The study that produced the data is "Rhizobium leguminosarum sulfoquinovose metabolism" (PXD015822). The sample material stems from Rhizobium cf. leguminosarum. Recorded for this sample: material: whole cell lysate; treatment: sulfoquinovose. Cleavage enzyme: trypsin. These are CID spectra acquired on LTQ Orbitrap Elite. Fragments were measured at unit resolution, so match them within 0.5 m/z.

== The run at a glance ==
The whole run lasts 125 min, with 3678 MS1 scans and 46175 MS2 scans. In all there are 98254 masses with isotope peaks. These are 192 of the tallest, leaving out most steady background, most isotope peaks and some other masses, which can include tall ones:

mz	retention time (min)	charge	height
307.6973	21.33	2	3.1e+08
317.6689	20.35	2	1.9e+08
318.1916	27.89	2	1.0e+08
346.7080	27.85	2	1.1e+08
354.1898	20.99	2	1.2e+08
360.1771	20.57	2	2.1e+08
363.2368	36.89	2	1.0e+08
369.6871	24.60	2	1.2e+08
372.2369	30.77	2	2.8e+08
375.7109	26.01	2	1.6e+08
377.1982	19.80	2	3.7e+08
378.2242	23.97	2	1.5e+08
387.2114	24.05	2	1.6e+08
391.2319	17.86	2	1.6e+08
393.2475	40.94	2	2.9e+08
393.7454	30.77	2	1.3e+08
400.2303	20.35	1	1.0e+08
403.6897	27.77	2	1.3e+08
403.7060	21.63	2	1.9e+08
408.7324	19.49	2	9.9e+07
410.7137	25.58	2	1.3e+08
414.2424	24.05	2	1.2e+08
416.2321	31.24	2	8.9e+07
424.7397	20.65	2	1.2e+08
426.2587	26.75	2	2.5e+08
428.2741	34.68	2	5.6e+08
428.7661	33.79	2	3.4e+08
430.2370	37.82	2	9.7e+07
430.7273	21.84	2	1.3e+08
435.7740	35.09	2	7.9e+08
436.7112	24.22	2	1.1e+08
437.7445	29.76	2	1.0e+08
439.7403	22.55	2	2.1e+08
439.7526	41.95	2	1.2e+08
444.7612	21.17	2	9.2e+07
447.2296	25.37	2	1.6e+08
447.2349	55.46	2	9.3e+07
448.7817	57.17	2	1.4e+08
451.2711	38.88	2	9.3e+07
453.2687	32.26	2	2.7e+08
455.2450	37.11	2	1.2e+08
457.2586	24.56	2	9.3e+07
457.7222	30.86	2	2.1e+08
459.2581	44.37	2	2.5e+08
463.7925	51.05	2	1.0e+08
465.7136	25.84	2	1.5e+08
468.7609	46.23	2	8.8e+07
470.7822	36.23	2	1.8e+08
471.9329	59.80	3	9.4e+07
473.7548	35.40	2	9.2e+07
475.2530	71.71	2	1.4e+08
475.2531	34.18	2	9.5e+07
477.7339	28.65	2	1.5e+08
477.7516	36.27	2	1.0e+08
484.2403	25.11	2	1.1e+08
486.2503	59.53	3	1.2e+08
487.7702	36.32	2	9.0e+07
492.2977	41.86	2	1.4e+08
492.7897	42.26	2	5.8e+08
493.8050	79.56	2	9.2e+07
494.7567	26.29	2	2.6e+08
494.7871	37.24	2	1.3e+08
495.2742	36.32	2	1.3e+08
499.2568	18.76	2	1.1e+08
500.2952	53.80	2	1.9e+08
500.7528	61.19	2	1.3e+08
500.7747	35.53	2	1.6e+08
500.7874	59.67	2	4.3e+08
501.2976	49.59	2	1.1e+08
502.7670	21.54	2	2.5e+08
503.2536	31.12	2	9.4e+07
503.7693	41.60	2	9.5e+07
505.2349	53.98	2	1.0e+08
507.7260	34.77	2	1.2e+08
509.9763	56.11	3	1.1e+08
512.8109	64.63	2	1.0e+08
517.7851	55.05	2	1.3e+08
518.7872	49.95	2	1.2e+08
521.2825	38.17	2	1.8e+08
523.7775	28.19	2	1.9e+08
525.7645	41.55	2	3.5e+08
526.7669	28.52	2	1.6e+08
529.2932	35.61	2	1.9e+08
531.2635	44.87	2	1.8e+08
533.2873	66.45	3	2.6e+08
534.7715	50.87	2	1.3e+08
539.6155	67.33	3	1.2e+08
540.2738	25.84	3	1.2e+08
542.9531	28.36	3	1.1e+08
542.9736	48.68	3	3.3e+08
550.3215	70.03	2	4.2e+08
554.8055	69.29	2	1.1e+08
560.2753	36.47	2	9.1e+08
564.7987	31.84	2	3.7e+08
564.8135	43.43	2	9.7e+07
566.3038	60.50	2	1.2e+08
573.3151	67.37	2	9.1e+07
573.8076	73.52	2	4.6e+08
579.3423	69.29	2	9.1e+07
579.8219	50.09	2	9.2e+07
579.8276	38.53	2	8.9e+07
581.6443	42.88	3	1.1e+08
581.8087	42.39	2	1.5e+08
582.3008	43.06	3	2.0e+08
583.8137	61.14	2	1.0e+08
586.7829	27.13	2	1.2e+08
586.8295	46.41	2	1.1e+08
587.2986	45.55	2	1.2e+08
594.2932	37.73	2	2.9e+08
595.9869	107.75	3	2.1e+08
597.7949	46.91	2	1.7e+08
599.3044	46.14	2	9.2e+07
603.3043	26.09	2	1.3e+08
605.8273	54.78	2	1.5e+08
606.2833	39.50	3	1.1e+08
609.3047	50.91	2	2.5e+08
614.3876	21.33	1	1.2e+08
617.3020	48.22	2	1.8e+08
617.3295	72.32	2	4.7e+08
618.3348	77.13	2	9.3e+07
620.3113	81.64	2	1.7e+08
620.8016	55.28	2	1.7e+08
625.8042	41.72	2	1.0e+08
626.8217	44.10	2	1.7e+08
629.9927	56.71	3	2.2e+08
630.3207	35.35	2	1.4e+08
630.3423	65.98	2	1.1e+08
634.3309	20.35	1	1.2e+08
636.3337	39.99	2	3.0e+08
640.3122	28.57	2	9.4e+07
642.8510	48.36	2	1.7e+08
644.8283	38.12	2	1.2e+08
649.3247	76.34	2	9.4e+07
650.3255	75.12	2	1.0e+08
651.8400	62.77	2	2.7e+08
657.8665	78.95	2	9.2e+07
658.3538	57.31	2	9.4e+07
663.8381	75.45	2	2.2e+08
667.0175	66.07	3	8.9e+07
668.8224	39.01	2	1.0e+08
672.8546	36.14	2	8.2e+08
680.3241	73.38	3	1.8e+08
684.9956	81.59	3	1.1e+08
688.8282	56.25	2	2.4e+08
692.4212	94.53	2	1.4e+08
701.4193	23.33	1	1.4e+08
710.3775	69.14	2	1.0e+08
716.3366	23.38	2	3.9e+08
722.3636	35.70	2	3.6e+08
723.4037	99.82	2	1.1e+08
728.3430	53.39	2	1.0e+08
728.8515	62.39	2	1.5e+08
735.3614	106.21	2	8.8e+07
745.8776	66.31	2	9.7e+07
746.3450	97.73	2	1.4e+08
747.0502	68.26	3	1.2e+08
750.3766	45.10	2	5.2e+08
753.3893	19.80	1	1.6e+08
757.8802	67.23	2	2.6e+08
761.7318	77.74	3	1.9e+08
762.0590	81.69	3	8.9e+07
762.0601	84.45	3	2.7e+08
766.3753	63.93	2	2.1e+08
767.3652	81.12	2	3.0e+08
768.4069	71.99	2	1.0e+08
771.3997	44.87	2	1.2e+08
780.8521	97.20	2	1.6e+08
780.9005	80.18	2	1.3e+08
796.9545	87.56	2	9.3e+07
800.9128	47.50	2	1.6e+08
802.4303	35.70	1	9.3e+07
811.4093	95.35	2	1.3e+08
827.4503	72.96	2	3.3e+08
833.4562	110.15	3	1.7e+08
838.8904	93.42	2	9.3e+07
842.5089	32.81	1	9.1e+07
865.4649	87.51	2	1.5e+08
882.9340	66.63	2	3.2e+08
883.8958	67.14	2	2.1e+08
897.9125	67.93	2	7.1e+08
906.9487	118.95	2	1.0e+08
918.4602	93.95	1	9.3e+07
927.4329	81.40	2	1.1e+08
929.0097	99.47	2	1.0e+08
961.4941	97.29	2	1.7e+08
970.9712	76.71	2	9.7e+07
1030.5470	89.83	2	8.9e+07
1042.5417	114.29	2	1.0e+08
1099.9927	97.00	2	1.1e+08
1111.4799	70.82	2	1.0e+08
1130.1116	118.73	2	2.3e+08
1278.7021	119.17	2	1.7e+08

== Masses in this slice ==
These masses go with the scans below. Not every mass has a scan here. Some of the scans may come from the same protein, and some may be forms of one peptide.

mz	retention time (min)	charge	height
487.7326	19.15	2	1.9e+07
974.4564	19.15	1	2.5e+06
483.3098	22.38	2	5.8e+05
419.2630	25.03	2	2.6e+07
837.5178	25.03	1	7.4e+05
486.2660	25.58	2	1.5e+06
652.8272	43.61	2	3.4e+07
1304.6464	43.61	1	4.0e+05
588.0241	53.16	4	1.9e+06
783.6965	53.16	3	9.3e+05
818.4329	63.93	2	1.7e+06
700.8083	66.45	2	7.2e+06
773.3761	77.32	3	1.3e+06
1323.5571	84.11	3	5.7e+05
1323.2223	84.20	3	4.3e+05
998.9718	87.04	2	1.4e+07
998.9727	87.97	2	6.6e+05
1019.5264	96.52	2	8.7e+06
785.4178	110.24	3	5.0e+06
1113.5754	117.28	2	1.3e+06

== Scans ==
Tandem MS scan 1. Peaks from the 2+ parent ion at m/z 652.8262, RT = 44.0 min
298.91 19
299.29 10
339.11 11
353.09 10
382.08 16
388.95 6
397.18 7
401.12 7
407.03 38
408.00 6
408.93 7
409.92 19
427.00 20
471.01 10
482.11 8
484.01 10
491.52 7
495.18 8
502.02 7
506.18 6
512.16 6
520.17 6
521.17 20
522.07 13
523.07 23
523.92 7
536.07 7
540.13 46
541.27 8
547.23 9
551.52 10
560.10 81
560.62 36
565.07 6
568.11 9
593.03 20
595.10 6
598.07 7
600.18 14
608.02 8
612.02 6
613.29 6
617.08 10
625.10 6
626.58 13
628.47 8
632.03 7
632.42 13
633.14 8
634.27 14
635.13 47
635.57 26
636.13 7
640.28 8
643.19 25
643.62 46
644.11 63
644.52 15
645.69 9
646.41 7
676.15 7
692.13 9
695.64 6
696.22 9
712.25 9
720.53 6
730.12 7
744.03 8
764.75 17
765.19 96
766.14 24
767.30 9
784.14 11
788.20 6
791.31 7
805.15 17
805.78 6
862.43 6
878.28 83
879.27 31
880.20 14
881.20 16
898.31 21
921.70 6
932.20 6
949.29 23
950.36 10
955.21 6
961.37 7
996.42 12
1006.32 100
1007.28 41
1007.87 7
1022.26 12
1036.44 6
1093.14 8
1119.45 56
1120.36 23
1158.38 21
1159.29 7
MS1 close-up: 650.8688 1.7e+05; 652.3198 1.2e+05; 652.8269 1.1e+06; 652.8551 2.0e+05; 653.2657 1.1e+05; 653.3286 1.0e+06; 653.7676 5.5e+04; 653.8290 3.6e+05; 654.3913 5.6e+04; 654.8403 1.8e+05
Assigned peaks:
ion	m/z
y9	1006.32
y6	765.19
y7	878.28
y10^2	560.10
prec-18^2	644.11
y10	1119.45
b6	540.13
y9 isotope	1007.28
y3	407.03
y7 isotope	879.27
y6 isotope	766.14
y8	949.29
b6-17	523.07
y10 isotope	1120.36
b9	898.31
b11	1158.38
b5	427.00
y4	521.17
b3	298.91
b9-17	881.20
b4-17	339.11
b8	784.14
y8 isotope	950.36
b6 isotope	541.27
y5-17	633.14
b6-17 isotope	523.92
b11 isotope	1159.29
a6	512.16
y8-17	932.20
y3 isotope	408.00
Candidate sequences: {"GQLGALDENPYK": "high"}

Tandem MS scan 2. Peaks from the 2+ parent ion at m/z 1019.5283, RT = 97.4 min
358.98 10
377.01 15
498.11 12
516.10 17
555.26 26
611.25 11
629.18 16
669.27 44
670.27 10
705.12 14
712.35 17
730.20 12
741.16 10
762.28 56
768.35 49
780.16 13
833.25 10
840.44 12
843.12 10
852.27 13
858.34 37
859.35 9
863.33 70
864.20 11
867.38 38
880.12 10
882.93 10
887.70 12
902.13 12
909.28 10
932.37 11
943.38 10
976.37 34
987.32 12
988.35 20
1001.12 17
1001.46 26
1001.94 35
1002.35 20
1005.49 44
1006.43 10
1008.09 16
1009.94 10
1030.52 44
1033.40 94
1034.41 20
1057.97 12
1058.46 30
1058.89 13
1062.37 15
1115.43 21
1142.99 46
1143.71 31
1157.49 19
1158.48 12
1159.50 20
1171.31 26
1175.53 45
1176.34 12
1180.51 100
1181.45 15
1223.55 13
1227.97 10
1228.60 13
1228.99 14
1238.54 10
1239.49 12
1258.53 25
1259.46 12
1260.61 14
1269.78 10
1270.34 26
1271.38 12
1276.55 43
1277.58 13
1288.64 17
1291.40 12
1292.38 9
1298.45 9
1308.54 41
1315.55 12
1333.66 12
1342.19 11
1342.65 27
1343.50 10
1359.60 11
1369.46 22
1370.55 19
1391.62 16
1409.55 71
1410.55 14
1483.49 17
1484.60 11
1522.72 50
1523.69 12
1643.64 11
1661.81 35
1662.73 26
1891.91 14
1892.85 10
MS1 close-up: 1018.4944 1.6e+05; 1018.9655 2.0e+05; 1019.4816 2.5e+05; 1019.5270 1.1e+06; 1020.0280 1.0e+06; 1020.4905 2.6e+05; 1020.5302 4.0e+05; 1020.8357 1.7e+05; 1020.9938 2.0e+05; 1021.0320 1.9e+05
Assigned peaks:
ion	m/z
y11	1180.51
y10	1033.40
y13	1409.55
y8	863.33
y7	762.28
y14	1522.72
b11	1175.53
b9	1005.49
b12	1276.55
y12	1308.54
b8	858.34
b16	1661.81
y9	976.37
b16 isotope	1662.73
b12-18	1258.53
y10 isotope	1034.41
b9-17	988.35
b11-18	1157.49
b7-18	712.35
b5	516.10
y13-18	1391.62
b6	629.18
b10	1062.37
y11 isotope	1181.45
y3	377.01
y13 isotope	1410.55
b18	1891.91
y6 or y13^2	705.12
b12 isotope	1277.58
b12-18 isotope	1259.46
b11 isotope	1176.34
b5-18	498.11
b7	730.20
y14 isotope	1523.69
b13-18	1315.55
b8-18	840.44
b13	1333.66
b6-18	611.25
y8 isotope	864.20
b18 isotope	1892.85
b9 isotope	1006.43
b8 isotope	859.35
Candidate sequences: {"SPAFILTQFGLTGDNVTEK": "high"}

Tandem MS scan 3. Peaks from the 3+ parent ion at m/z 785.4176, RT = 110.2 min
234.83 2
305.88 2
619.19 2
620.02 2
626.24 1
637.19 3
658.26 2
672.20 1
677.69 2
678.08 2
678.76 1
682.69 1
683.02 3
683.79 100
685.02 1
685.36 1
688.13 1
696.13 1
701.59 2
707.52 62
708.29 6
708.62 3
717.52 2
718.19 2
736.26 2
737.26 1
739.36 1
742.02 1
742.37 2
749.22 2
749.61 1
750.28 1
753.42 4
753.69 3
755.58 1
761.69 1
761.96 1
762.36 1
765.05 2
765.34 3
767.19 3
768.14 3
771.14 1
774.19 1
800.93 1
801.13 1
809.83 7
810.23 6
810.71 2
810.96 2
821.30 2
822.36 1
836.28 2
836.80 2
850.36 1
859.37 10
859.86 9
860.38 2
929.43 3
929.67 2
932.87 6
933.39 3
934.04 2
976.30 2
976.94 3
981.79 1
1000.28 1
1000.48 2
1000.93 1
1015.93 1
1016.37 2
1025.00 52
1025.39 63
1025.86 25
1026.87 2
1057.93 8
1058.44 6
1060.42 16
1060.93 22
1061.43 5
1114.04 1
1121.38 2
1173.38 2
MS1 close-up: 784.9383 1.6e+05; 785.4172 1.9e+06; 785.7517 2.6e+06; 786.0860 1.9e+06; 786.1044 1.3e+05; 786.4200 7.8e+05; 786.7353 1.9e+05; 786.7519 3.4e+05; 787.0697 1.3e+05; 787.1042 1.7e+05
Assigned peaks:
ion	m/z
y19^3	683.79
y19^2	1025.39
y20^3	707.52
y20^2	1060.93
y16^2	859.37
y15^2	810.23
y14^2	753.42
b6	637.19
Candidate sequences: {"AYAPSFVLNC(+57.02)LTATVASVVDKK": "fairly high"}

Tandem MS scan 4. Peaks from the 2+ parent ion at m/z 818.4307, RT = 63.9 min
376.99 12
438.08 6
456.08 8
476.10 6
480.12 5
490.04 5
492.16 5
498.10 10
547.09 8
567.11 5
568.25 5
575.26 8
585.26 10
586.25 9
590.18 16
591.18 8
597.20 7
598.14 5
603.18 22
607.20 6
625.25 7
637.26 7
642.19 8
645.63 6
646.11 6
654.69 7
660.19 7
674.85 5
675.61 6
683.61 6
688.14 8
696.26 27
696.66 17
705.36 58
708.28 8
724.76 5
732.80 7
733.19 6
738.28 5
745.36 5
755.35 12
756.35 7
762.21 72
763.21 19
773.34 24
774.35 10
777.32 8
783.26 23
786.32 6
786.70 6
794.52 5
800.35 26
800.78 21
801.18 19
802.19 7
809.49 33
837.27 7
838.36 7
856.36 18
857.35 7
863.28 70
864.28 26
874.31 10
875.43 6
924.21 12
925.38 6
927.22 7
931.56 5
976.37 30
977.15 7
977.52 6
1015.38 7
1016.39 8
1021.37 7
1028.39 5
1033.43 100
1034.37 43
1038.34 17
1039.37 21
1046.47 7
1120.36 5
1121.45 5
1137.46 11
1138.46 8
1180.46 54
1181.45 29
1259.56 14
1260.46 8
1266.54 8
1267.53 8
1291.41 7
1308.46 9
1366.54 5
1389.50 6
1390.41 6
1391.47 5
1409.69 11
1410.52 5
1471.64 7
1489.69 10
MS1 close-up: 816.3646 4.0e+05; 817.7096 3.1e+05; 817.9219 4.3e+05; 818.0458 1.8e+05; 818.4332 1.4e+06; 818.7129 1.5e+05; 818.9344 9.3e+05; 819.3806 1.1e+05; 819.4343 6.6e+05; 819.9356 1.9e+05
Relative to scan 2, the neutral mass is about 402.20 Da lighter. Recurring here: scan 2's y3, y7, y8, y9, y10, y11, y12 and y13. Moved by the same mass: that scan's b8 to 456.08 (b4 here), b9 to 603.18 (b5 here), b10 to 660.19 (b6 here), b11 to 773.34 (b7 here), b12 to 874.31 (b8 here).
Assigned peaks:
ion	m/z
y10	1033.43
y7	762.21
y8	863.28
y6 or y13^2	705.36
y11	1180.46
y10 isotope	1034.37
prec-18^2	809.49
y9	976.37
y11 isotope	1181.45
y13-18^2	696.26
y8 isotope	864.28
b7	773.34
b5	603.18
y7 isotope	763.21
b8-18	856.36
y5	590.18
b12	1259.56
b7-18	755.35
y3	376.99
y13	1409.69
b14	1489.69
b7 isotope	774.35
b5-18	585.26
b8	874.31
y12	1308.46
b12 isotope	1260.46
y5 isotope	591.18
b6-18	642.19
y10-17	1016.39
a5	575.26
b4	456.08
y6-17	688.14
y12^2	654.69
b10	1046.47
y12-17	1291.41
b6	660.19
y10-18	1015.38
b14-18	1471.64
b8 isotope	875.43
y4	476.10
b4-18	438.08
y13 isotope	1410.52
b10-18	1028.39
Candidate sequences: {"ILTQFGLTGDNVTEK": "high"}

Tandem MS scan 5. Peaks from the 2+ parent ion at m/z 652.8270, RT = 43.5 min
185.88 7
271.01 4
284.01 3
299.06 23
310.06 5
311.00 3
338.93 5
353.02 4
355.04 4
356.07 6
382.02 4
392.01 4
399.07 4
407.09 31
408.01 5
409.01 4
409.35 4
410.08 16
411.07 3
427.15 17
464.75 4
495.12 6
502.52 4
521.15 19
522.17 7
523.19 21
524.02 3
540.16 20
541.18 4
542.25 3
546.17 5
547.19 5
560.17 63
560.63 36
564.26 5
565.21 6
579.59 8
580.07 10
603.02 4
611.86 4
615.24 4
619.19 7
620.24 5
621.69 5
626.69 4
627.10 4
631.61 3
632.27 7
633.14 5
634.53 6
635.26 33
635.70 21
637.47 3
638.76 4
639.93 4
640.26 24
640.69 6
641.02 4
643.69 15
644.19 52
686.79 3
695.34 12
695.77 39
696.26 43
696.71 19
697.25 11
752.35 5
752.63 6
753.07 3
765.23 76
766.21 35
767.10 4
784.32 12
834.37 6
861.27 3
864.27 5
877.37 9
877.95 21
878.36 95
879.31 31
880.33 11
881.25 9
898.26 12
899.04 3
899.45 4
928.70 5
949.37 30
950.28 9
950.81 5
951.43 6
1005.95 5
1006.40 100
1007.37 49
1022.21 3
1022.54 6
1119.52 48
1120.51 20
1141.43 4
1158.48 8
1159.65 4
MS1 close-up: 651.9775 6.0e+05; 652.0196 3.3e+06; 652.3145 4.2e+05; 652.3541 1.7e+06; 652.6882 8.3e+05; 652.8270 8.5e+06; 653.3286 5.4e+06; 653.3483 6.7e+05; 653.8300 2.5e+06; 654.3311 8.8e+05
The same precursor as scan 1. The peaks in common include scan 1's y3, y4, y6, y7, y8, y9, y10 and y10^2.
Assigned peaks:
ion	m/z
y9	1006.40
y7	878.36
y6	765.23
y10^2	560.17
prec-18^2	644.19
y9 isotope	1007.37
y10	1119.52
y6 isotope	766.21
y7 isotope	879.31
y3	407.09
y8	949.37
b3	299.06
b6-17	523.19
y10 isotope	1120.51
b6	540.16
y4	521.15
b5	427.15
b5-17	410.08
b9	898.26
b8	784.32
y8 isotope	950.28
b11	1158.48
y5-18	632.27
b4	356.07
y2	310.06
y3 isotope	408.01
b6 isotope	541.18
b11-17	1141.43
a3	271.01
b11 isotope	1159.65
a5	399.07
y7-17	861.27
b5-17 isotope	411.07
b6-17 isotope	524.02
Candidate sequences: {"GQLGALDENPYK": "high"}

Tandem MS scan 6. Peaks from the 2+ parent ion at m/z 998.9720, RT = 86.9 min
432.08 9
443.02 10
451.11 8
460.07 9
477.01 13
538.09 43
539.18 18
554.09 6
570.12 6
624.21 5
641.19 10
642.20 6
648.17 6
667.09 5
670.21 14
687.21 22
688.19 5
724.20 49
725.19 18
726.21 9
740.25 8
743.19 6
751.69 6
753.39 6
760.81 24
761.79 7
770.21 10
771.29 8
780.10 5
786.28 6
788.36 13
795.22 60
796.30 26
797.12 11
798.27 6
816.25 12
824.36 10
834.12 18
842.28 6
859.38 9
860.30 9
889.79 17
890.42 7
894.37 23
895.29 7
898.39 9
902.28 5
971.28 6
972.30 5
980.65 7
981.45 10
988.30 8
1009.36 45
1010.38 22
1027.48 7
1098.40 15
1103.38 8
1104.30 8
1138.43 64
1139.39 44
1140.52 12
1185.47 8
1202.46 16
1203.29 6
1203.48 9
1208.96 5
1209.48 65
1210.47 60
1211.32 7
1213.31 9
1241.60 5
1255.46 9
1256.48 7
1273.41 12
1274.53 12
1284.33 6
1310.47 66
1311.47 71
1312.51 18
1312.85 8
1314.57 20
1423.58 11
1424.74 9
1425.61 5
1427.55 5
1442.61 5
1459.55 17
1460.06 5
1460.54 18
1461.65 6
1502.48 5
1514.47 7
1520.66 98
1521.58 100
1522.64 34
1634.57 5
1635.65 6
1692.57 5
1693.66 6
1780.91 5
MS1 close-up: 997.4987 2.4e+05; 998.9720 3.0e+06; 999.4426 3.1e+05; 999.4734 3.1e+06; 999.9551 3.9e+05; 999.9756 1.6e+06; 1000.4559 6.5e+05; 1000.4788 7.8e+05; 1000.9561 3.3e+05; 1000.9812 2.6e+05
Assigned peaks:
ion	m/z
y13 isotope	1521.58
y13	1520.66
y11	1310.47
y10	1209.48
y9	1138.43
y6	795.22
y10 isotope	1210.47
y5	724.20
y8	1009.36
y9 isotope	1139.39
y4	538.09
y6 isotope	796.30
y13^2	760.81
y7	894.37
b7	687.21
y8 isotope	1010.38
y4 isotope	539.18
y5 isotope	725.19
b14	1459.55
y16^2	889.79
b12	1202.46
b7-17	670.21
b8	788.36
b5	477.01
b13	1273.41
y12	1423.58
b8-18	770.21
y12 isotope	1424.74
b9	859.38
b5-17	460.07
b13-18	1255.46
b11	1103.38
y3	451.11
b12-17	1185.47
b10	988.30
y7 isotope	895.29
b10-17	971.28
b16	1693.66
y14 isotope	1635.65
b9-17	842.28
b12 isotope	1203.29
y14	1634.57
b7 isotope	688.19
b10-17 isotope	972.30
b14-17	1442.61
Candidate sequences: {"FASGNPITAEDVAWSFER": "high"}

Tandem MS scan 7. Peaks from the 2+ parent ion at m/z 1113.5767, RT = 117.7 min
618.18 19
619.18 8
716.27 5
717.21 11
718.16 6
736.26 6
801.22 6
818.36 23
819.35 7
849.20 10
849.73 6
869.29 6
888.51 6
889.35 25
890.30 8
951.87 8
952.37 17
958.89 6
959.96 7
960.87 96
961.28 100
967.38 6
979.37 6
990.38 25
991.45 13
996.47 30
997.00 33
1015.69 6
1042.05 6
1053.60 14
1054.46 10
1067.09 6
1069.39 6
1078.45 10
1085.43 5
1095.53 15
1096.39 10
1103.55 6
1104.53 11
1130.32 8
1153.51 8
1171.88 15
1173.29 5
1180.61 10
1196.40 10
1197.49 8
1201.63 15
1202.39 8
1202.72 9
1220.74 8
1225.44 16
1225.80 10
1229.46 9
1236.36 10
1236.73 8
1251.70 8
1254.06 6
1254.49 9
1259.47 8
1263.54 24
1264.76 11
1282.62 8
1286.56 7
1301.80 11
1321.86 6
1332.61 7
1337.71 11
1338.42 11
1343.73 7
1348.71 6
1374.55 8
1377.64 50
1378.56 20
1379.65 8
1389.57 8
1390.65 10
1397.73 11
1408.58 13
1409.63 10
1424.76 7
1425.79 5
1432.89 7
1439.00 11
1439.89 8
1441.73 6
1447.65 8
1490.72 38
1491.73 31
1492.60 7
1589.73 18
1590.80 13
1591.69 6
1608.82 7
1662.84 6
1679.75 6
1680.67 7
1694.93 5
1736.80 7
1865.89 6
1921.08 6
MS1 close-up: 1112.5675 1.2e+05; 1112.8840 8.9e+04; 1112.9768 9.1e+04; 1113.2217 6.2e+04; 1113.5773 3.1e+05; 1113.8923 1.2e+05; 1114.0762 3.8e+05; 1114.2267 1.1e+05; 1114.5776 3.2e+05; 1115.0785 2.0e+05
Assigned peaks:
ion	m/z
y18^2	961.28
y13	1377.64
y14	1490.72
y19^2	997.00
y14 isotope	1491.73
y10	990.38
y9	889.35
y12	1263.54
y8	818.36
y13 isotope	1378.56
y6	618.18
y15	1589.73
y15 isotope	1590.80
y10 isotope	991.45
b13	1408.58
y7	717.21
prec-18^2	1104.53
b8	849.20
b11	1236.36
b13 isotope	1409.63
y20^2	1078.45
b13-18	1390.65
y18-18^2	951.87
y9 isotope	890.30
y16	1736.80
b15	1608.82
y8 isotope	819.35
b16 isotope	1680.67
y11	1103.55
y8-17	801.22
b16-17	1662.84
b16	1679.75
b7	736.26
b18	1865.89
y11-18	1085.43
Candidate sequences: {"AYAPSFVLNC(+57.02)LTATVASVVDK": "high"}

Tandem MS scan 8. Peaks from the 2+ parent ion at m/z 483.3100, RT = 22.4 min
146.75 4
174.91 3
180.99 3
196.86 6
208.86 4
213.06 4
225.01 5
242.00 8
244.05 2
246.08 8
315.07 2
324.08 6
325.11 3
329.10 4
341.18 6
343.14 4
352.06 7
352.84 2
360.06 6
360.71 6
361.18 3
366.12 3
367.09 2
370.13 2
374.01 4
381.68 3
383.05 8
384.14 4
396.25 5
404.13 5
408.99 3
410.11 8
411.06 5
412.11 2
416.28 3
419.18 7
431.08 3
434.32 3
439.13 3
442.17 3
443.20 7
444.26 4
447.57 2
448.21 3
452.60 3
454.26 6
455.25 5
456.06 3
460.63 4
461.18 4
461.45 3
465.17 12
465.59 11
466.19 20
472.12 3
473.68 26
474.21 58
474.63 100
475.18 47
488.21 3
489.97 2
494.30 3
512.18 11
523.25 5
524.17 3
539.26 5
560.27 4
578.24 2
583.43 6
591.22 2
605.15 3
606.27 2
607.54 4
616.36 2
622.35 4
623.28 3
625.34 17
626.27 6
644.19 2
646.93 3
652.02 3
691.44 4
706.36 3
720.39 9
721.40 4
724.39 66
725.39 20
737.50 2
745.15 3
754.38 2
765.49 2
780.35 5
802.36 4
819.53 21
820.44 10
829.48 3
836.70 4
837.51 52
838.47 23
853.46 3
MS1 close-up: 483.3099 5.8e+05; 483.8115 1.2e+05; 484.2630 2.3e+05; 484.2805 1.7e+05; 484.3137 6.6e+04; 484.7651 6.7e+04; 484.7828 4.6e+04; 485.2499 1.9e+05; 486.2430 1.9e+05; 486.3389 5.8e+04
Assigned peaks:
ion	m/z
prec-18^2	474.63
y6	724.39
y7	837.51
y7 isotope	838.47
b7	819.53
y6 isotope	725.39
y5	625.34
y4	512.18
b7 isotope	820.44
b6	720.39
y3	383.05
y2	246.08
b3	341.18
b5	583.43
b4	454.26
y5 isotope	626.27
b6 isotope	721.40
Candidate sequences: {"KLVLEHVK": "high"}

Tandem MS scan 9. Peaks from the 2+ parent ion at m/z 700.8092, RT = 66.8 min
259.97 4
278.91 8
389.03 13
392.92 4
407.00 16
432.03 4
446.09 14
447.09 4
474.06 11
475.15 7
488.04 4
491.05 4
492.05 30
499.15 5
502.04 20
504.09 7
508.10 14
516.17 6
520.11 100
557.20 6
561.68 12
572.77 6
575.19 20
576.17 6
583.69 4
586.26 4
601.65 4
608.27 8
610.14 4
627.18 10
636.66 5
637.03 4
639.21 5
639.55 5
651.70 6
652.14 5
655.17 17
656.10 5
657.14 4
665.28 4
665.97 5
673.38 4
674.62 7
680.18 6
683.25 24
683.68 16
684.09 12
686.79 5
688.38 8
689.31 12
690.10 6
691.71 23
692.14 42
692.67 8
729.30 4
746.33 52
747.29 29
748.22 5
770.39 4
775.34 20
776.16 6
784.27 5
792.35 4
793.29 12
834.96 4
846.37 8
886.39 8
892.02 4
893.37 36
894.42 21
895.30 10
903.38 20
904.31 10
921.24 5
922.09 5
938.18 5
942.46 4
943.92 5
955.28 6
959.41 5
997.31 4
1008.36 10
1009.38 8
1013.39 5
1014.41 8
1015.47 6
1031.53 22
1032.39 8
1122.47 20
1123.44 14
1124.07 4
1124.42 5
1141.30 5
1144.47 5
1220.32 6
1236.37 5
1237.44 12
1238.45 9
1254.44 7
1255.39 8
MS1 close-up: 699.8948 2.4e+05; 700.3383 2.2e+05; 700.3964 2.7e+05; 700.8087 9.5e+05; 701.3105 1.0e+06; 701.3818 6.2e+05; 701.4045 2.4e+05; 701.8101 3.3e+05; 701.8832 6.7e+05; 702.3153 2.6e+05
Assigned peaks:
ion	m/z
y6	746.33
prec-18^2	692.14
y7	893.37
y6 isotope	747.29
y7 isotope	894.42
y9	1122.47
y4	575.19
b5	655.17
b4	508.10
y9 isotope	1123.44
y3	446.09
y9^2	561.68
y10 or b10-17	1237.44
y5	689.31
y8	1008.36
a5	627.18
b2	278.91
y8 isotope	1009.38
b10	1254.44
y4 isotope	576.17
y4-18	557.20
b8	955.28
b8-17	938.18
b10-18	1236.37
b9	1141.30
b5 isotope	656.10
b4-17	491.05
y3 isotope	447.09
y6-17	729.30
Candidate sequences: {"YDNDFGNEWLK": "high"}

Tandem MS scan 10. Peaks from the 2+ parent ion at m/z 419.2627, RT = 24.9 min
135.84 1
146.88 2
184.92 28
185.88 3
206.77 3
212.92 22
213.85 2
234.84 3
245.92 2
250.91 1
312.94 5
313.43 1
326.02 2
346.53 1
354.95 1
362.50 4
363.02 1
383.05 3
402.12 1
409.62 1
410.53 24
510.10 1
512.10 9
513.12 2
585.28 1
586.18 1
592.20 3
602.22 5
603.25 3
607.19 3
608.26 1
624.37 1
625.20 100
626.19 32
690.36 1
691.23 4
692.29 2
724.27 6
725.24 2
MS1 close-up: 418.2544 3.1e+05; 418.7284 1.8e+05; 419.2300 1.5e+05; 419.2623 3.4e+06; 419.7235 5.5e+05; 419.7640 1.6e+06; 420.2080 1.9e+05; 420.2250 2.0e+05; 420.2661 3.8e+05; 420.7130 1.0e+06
Relative to scan 8, the neutral mass is about 128.09 Da lighter. Shared peaks include that scan's y3, y4, y5 and y6. Shifted by that mass: scan 8's b3 to 212.92 (b2 here), b6 to 592.20 (b5 here), b7 to 691.23 (b6 here).
Assigned peaks:
ion	m/z
y5	625.20
y5 isotope	626.19
a2	184.92
b2	212.92
y4	512.10
y6	724.27
y5^2	312.94
y6^2	362.50
b6	691.23
b5	592.20
y5-18	607.19
y3	383.05
y6 isotope	725.24
y4 isotope	513.12
b6 isotope	692.29
Candidate sequences: {"LVLEHVK": "high"}

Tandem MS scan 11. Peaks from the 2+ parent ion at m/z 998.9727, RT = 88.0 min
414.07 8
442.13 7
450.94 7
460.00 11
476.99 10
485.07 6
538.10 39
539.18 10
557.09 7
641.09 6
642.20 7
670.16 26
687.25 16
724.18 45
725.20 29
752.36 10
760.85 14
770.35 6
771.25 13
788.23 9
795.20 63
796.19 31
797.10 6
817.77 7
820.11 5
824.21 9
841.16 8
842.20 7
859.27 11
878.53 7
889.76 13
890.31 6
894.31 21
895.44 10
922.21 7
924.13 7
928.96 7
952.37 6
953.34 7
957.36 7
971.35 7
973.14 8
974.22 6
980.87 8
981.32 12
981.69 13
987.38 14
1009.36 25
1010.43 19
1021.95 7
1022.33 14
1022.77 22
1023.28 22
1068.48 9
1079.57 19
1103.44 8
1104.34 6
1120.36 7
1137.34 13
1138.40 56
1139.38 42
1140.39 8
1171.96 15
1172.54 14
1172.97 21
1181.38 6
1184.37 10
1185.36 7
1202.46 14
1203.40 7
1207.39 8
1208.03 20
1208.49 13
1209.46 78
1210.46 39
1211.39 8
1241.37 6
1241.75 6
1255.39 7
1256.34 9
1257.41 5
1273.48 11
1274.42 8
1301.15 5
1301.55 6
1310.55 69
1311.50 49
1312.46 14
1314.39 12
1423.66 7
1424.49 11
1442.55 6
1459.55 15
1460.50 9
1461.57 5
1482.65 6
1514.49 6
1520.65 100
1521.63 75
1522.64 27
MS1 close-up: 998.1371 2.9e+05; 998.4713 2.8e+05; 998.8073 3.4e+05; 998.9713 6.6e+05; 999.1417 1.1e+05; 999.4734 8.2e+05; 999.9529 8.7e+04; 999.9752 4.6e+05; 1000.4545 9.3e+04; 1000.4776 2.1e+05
Same precursor as scan 6. Recurring here: that scan's y8, y9, y10, y11, y12, y13, y13^2 and y16^2.
Assigned peaks:
ion	m/z
y13	1520.65
y10	1209.46
y13 isotope	1521.63
y11	1310.55
y6	795.20
y9	1138.40
y11 isotope	1311.50
y5	724.18
y9 isotope	1139.38
y4	538.10
y10 isotope	1210.46
y6 isotope	796.19
b7-17	670.16
y8	1009.36
y7	894.31
y8 isotope	1010.43
b7	687.25
b14	1459.55
y13^2	760.85
b12	1202.46
y16^2	889.76
b8-17	771.25
b5-17	460.00
b13	1273.48
b9	859.27
b5	476.99
y7 isotope	895.44
y4 isotope	539.18
b12-18	1184.37
b8	788.23
b14 isotope	1460.50
b11	1103.44
b13 isotope	1274.42
y14^2	817.77
b6-17	557.09
b12 isotope	1203.40
y12	1423.66
b10-17	971.35
b13-18	1255.39
y9-18	1120.36
b11 isotope	1104.34
b14-17	1442.55
b8-18	770.35
Candidate sequences: {"FASGNPITAEDVAWSFER": "high"}

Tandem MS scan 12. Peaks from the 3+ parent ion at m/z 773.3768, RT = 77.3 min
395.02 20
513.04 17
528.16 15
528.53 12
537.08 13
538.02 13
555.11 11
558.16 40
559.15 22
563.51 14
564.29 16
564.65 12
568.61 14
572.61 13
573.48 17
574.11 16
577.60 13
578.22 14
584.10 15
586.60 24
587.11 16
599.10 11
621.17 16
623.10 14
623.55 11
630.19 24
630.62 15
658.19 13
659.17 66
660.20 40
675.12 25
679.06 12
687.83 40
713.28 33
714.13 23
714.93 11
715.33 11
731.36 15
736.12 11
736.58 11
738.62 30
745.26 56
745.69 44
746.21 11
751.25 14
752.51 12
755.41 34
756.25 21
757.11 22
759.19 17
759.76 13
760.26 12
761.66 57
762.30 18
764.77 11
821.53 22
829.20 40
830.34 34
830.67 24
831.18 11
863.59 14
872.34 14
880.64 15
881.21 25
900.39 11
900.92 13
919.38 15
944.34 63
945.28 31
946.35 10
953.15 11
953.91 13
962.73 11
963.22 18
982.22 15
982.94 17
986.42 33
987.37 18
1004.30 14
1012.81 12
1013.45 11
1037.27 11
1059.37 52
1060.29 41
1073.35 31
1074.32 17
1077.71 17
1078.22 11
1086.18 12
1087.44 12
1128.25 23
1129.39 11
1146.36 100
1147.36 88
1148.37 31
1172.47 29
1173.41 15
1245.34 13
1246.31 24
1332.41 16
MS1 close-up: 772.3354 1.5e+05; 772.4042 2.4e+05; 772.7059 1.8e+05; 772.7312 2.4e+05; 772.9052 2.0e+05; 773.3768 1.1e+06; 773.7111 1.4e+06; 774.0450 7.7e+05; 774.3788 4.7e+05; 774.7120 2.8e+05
Assigned peaks:
ion	m/z
y10	1146.36
y10 isotope	1147.36
y5	659.17
y8	944.34
b14^2	745.26
y9	1059.37
y9 isotope	1060.29
b13^2	687.83
y7	829.20
y4	558.16
b7	713.28
b9	986.42
y8 isotope	945.28
b10	1073.35
b11	1172.47
b12^2	630.19
b11^2	586.60
y3	395.02
b9 isotope	987.37
b10 isotope	1074.32
y12	1332.41
b11 isotope	1173.41
y11^2	623.10
y13^2	759.76
b10^2	537.08
b19^2	1012.81
Candidate sequences: {"VKGDLAESWSVSDDGLTYTFK": "high"}

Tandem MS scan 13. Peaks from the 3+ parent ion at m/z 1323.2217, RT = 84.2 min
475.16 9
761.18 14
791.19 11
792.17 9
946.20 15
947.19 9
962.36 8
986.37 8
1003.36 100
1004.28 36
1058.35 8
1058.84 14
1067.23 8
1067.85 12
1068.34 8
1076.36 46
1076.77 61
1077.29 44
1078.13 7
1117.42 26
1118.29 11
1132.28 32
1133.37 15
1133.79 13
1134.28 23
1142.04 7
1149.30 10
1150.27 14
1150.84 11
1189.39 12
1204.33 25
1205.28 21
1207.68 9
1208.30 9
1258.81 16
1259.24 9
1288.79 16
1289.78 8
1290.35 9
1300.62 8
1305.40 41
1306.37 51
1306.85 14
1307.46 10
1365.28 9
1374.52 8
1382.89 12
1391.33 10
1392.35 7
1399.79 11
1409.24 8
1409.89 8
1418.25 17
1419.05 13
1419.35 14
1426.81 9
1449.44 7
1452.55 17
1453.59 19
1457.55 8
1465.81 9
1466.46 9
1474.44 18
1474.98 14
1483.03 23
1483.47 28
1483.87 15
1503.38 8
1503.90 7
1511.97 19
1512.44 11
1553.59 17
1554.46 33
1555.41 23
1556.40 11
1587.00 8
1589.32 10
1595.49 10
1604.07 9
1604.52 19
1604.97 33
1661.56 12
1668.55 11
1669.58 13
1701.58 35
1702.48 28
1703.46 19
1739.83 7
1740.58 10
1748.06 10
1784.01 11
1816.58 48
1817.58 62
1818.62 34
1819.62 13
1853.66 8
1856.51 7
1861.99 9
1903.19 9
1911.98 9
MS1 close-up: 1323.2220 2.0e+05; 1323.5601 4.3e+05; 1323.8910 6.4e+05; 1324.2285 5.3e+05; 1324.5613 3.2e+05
Assigned peaks:
ion	m/z
y10	1003.36
b15 isotope	1817.58
y21^2	1076.77
b15	1816.58
y13	1305.40
y10 isotope	1004.28
b14	1701.58
b13	1554.46
b9	1132.28
b14 isotope	1702.48
b26^2	1483.47
y11	1117.42
y12	1204.33
b13 isotope	1555.41
y12 isotope	1205.28
y28^2	1511.97
y30^2	1604.52
y14	1452.55
y15	1553.59
b8	946.20
b9 isotope	1133.37
b6	761.18
b20^2	1150.27
y16 isotope	1669.58
y22^2	1133.79
b10	1189.39
b24^2	1382.89
y16	1668.55
y11 isotope	1118.29
y8	791.19
b12	1391.33
b28^2	1589.32
y5	475.16
b21^2	1208.30
b8 isotope	947.19
y18	1853.66
b12 isotope	1392.35
y17	1739.83
Candidate sequences: {"THDMYIGQWGSDYFDPNSNADTFTSNPDNSDAGTVK": "high"}

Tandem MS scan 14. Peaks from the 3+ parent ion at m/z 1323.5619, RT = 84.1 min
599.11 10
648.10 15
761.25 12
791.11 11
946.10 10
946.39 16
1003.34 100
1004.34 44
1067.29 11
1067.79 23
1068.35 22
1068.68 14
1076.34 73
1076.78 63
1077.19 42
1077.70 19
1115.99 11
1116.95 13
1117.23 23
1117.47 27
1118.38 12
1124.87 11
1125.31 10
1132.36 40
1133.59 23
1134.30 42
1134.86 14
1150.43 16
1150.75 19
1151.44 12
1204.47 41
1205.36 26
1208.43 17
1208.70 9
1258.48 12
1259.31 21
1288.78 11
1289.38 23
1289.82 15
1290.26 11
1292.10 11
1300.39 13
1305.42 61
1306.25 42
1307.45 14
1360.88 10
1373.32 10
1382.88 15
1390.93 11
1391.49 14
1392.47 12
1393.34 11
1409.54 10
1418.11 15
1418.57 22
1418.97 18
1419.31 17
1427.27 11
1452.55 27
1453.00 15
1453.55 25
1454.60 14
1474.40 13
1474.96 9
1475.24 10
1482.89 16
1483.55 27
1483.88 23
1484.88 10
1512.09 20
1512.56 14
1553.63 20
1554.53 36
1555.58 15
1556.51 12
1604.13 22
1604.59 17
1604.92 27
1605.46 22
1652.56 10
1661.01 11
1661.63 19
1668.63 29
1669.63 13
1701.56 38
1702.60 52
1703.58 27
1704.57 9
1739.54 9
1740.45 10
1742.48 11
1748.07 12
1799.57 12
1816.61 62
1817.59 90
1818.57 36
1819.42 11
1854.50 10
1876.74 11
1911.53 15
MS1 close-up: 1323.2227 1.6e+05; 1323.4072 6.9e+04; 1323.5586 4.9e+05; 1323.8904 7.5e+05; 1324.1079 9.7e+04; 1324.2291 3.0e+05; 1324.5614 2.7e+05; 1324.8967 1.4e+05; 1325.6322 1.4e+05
Assigned peaks:
ion	m/z
y10	1003.34
y21^2	1076.34
b15	1816.61
y13	1305.42
y10 isotope	1004.34
y13 isotope	1306.25
y22^2	1134.30
y12	1204.47
b9	1132.36
b14	1701.56
b13	1554.53
y16	1668.63
y11	1117.47
y14	1452.55
y12 isotope	1205.36
y30^2	1604.13
y27^2	1418.57
y15	1553.63
b21^2	1208.43
b20^2	1150.43
b8	946.39
b35^2	1911.53
b5	648.10
b13 isotope	1555.58
b12	1391.49
y16 isotope	1669.63
b22^2 or b11-18	1258.48
y11 isotope	1118.38
b15-17	1799.57
b12 isotope	1392.47
b6	761.25
y32^2	1742.48
y17 isotope	1740.45
y17	1739.54
Candidate sequences: {"THDMYIGQWGSDYFDPNSNADTFTSNPDNSDAGTVK with an M+1 precursor": "fairly high", "THDMYIGQWGSDYFDPN(+0.98)SNADTFTSNPDNSDAGTVK": "very low"}
The 1 Da shift has two readings: isotope or deamidation.

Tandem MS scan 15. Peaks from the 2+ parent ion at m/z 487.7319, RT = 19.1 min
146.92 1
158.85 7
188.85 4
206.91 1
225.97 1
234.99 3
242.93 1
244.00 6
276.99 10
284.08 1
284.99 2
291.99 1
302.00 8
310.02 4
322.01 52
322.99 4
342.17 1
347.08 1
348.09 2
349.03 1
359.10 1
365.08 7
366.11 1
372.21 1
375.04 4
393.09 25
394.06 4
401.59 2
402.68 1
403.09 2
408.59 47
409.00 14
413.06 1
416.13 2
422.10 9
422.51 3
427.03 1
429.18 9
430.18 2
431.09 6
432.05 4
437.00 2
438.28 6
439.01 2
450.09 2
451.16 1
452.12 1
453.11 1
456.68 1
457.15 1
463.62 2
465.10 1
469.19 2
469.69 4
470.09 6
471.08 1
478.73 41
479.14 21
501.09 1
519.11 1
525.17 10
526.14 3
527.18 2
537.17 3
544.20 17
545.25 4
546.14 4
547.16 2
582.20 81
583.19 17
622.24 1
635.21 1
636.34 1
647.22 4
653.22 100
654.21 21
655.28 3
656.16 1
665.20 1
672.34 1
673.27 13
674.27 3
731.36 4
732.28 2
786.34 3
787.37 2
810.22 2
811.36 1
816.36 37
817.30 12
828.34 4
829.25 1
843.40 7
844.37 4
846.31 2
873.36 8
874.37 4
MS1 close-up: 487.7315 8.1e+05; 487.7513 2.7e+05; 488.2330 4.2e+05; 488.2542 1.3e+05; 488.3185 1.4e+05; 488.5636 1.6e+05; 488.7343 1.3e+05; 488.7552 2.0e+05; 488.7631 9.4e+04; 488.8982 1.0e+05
Assigned peaks:
ion	m/z
y7	653.22
y6	582.20
b3	322.01
y8^2	408.59
prec-18^2	478.73
y8	816.36
b4	393.09
y7 isotope	654.21
y6 isotope	583.19
y8 isotope	817.30
y5	525.17
a5	422.10
y9	873.36
b2	158.85
a4	365.08
y4	438.28
y2	310.02
b8-18	647.22
y9 isotope	874.37
b4 isotope	394.06
b4-18	375.04
b9	828.34
y5 isotope	526.14
b6	537.17
b9 isotope	829.25
Candidate sequences: {"TGYAGSGAYK": "high"}

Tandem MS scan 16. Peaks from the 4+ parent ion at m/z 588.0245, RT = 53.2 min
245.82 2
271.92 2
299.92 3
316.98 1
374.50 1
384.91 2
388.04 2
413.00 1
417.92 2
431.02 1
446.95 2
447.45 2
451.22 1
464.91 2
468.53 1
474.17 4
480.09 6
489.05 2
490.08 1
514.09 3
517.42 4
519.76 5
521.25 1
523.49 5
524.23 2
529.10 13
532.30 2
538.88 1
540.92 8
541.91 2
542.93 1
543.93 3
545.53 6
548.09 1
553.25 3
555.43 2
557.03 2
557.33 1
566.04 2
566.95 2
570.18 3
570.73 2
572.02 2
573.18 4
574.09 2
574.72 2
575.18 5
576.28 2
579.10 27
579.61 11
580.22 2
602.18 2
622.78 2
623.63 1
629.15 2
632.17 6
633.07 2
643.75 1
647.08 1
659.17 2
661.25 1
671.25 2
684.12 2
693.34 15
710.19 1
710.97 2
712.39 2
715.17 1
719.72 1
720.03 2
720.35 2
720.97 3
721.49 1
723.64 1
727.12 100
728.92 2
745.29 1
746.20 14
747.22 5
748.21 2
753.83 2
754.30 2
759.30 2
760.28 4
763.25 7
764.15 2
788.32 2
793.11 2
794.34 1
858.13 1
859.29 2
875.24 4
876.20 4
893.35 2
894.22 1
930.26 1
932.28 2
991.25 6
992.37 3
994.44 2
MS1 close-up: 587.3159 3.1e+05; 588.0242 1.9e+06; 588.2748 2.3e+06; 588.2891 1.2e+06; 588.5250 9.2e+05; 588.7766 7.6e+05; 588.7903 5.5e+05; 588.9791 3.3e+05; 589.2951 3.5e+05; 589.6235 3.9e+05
Assigned peaks:
ion	m/z
y18^3	727.12
y17^3	693.34
y6	746.20
y6 isotope	747.22
y4	575.18
y4 isotope	576.28
Candidate sequences: {"AVTPDAEHKYDNDFGNEWLK": "high"}

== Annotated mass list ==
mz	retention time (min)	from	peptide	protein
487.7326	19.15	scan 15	TGYAGSGAYK	ABC transporter substrate-binding protein (A0A7Y2W421)
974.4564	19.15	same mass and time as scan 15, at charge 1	TGYAGSGAYK	ABC transporter substrate-binding protein (A0A7Y2W421)
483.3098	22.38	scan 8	KLVLEHVK	ABC transporter substrate-binding protein (A0A7Y2W421)
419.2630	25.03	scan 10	LVLEHVK	ABC transporter substrate-binding protein (A0A7Y2W421)
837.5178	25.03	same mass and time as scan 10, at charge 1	LVLEHVK	ABC transporter substrate-binding protein (A0A7Y2W421)
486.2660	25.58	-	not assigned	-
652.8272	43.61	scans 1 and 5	GQLGALDENPYK	a variant or close relative of ABC transporter substrate-binding protein (A0A7Y2W421)
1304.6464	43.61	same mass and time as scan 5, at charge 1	GQLGALDENPYK	a variant or close relative of ABC transporter substrate-binding protein (A0A7Y2W421)
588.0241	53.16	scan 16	AVTPDAEHKYDNDFGNEWLK	ABC transporter substrate-binding protein (A0A7Y2W421) (or a close relative)
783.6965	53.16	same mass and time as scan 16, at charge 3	AVTPDAEHKYDNDFGNEWLK	ABC transporter substrate-binding protein (A0A7Y2W421) (or a close relative)
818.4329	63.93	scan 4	ILTQFGLTGDNVTEK	ABC transporter substrate-binding protein (A0A7Y2W421)
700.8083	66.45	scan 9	YDNDFGNEWLK	ABC transporter substrate-binding protein (A0A7Y2W421) (or a close relative)
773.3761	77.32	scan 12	VKGDLAESWSVSDDGLTYTFK	ABC transporter substrate-binding protein (A0A7Y2W421)
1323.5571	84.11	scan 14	THDMYIGQWGSDYFDPNSNADTFTSNPDNSDAGTVK with an M+1 precursor	a variant or close relative of ABC transporter substrate-binding protein (A0A7Y2W421)
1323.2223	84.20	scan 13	THDMYIGQWGSDYFDPNSNADTFTSNPDNSDAGTVK	a variant or close relative of ABC transporter substrate-binding protein (A0A7Y2W421)
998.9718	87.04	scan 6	FASGNPITAEDVAWSFER	ABC transporter substrate-binding protein (A0A7Y2W421)
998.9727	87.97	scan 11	FASGNPITAEDVAWSFER	ABC transporter substrate-binding protein (A0A7Y2W421)
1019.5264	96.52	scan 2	SPAFILTQFGLTGDNVTEK	ABC transporter substrate-binding protein (A0A7Y2W421)
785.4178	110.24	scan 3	AYAPSFVLNC(+57.02)LTATVASVVDKK	ABC transporter substrate-binding protein (A0A7Y2W421)
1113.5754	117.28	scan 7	AYAPSFVLNC(+57.02)LTATVASVVDK	ABC transporter substrate-binding protein (A0A7Y2W421)

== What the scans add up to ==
- Scans 1, 2, 3, 4, 5, 6, 7, 8, 9, 10, 11, 12, 13, 14, 15 and 16: 13 peptides of ABC transporter substrate-binding protein (HLI17_05565, A0A7Y2W421, Rhizobium laguerreae) or of its close relatives.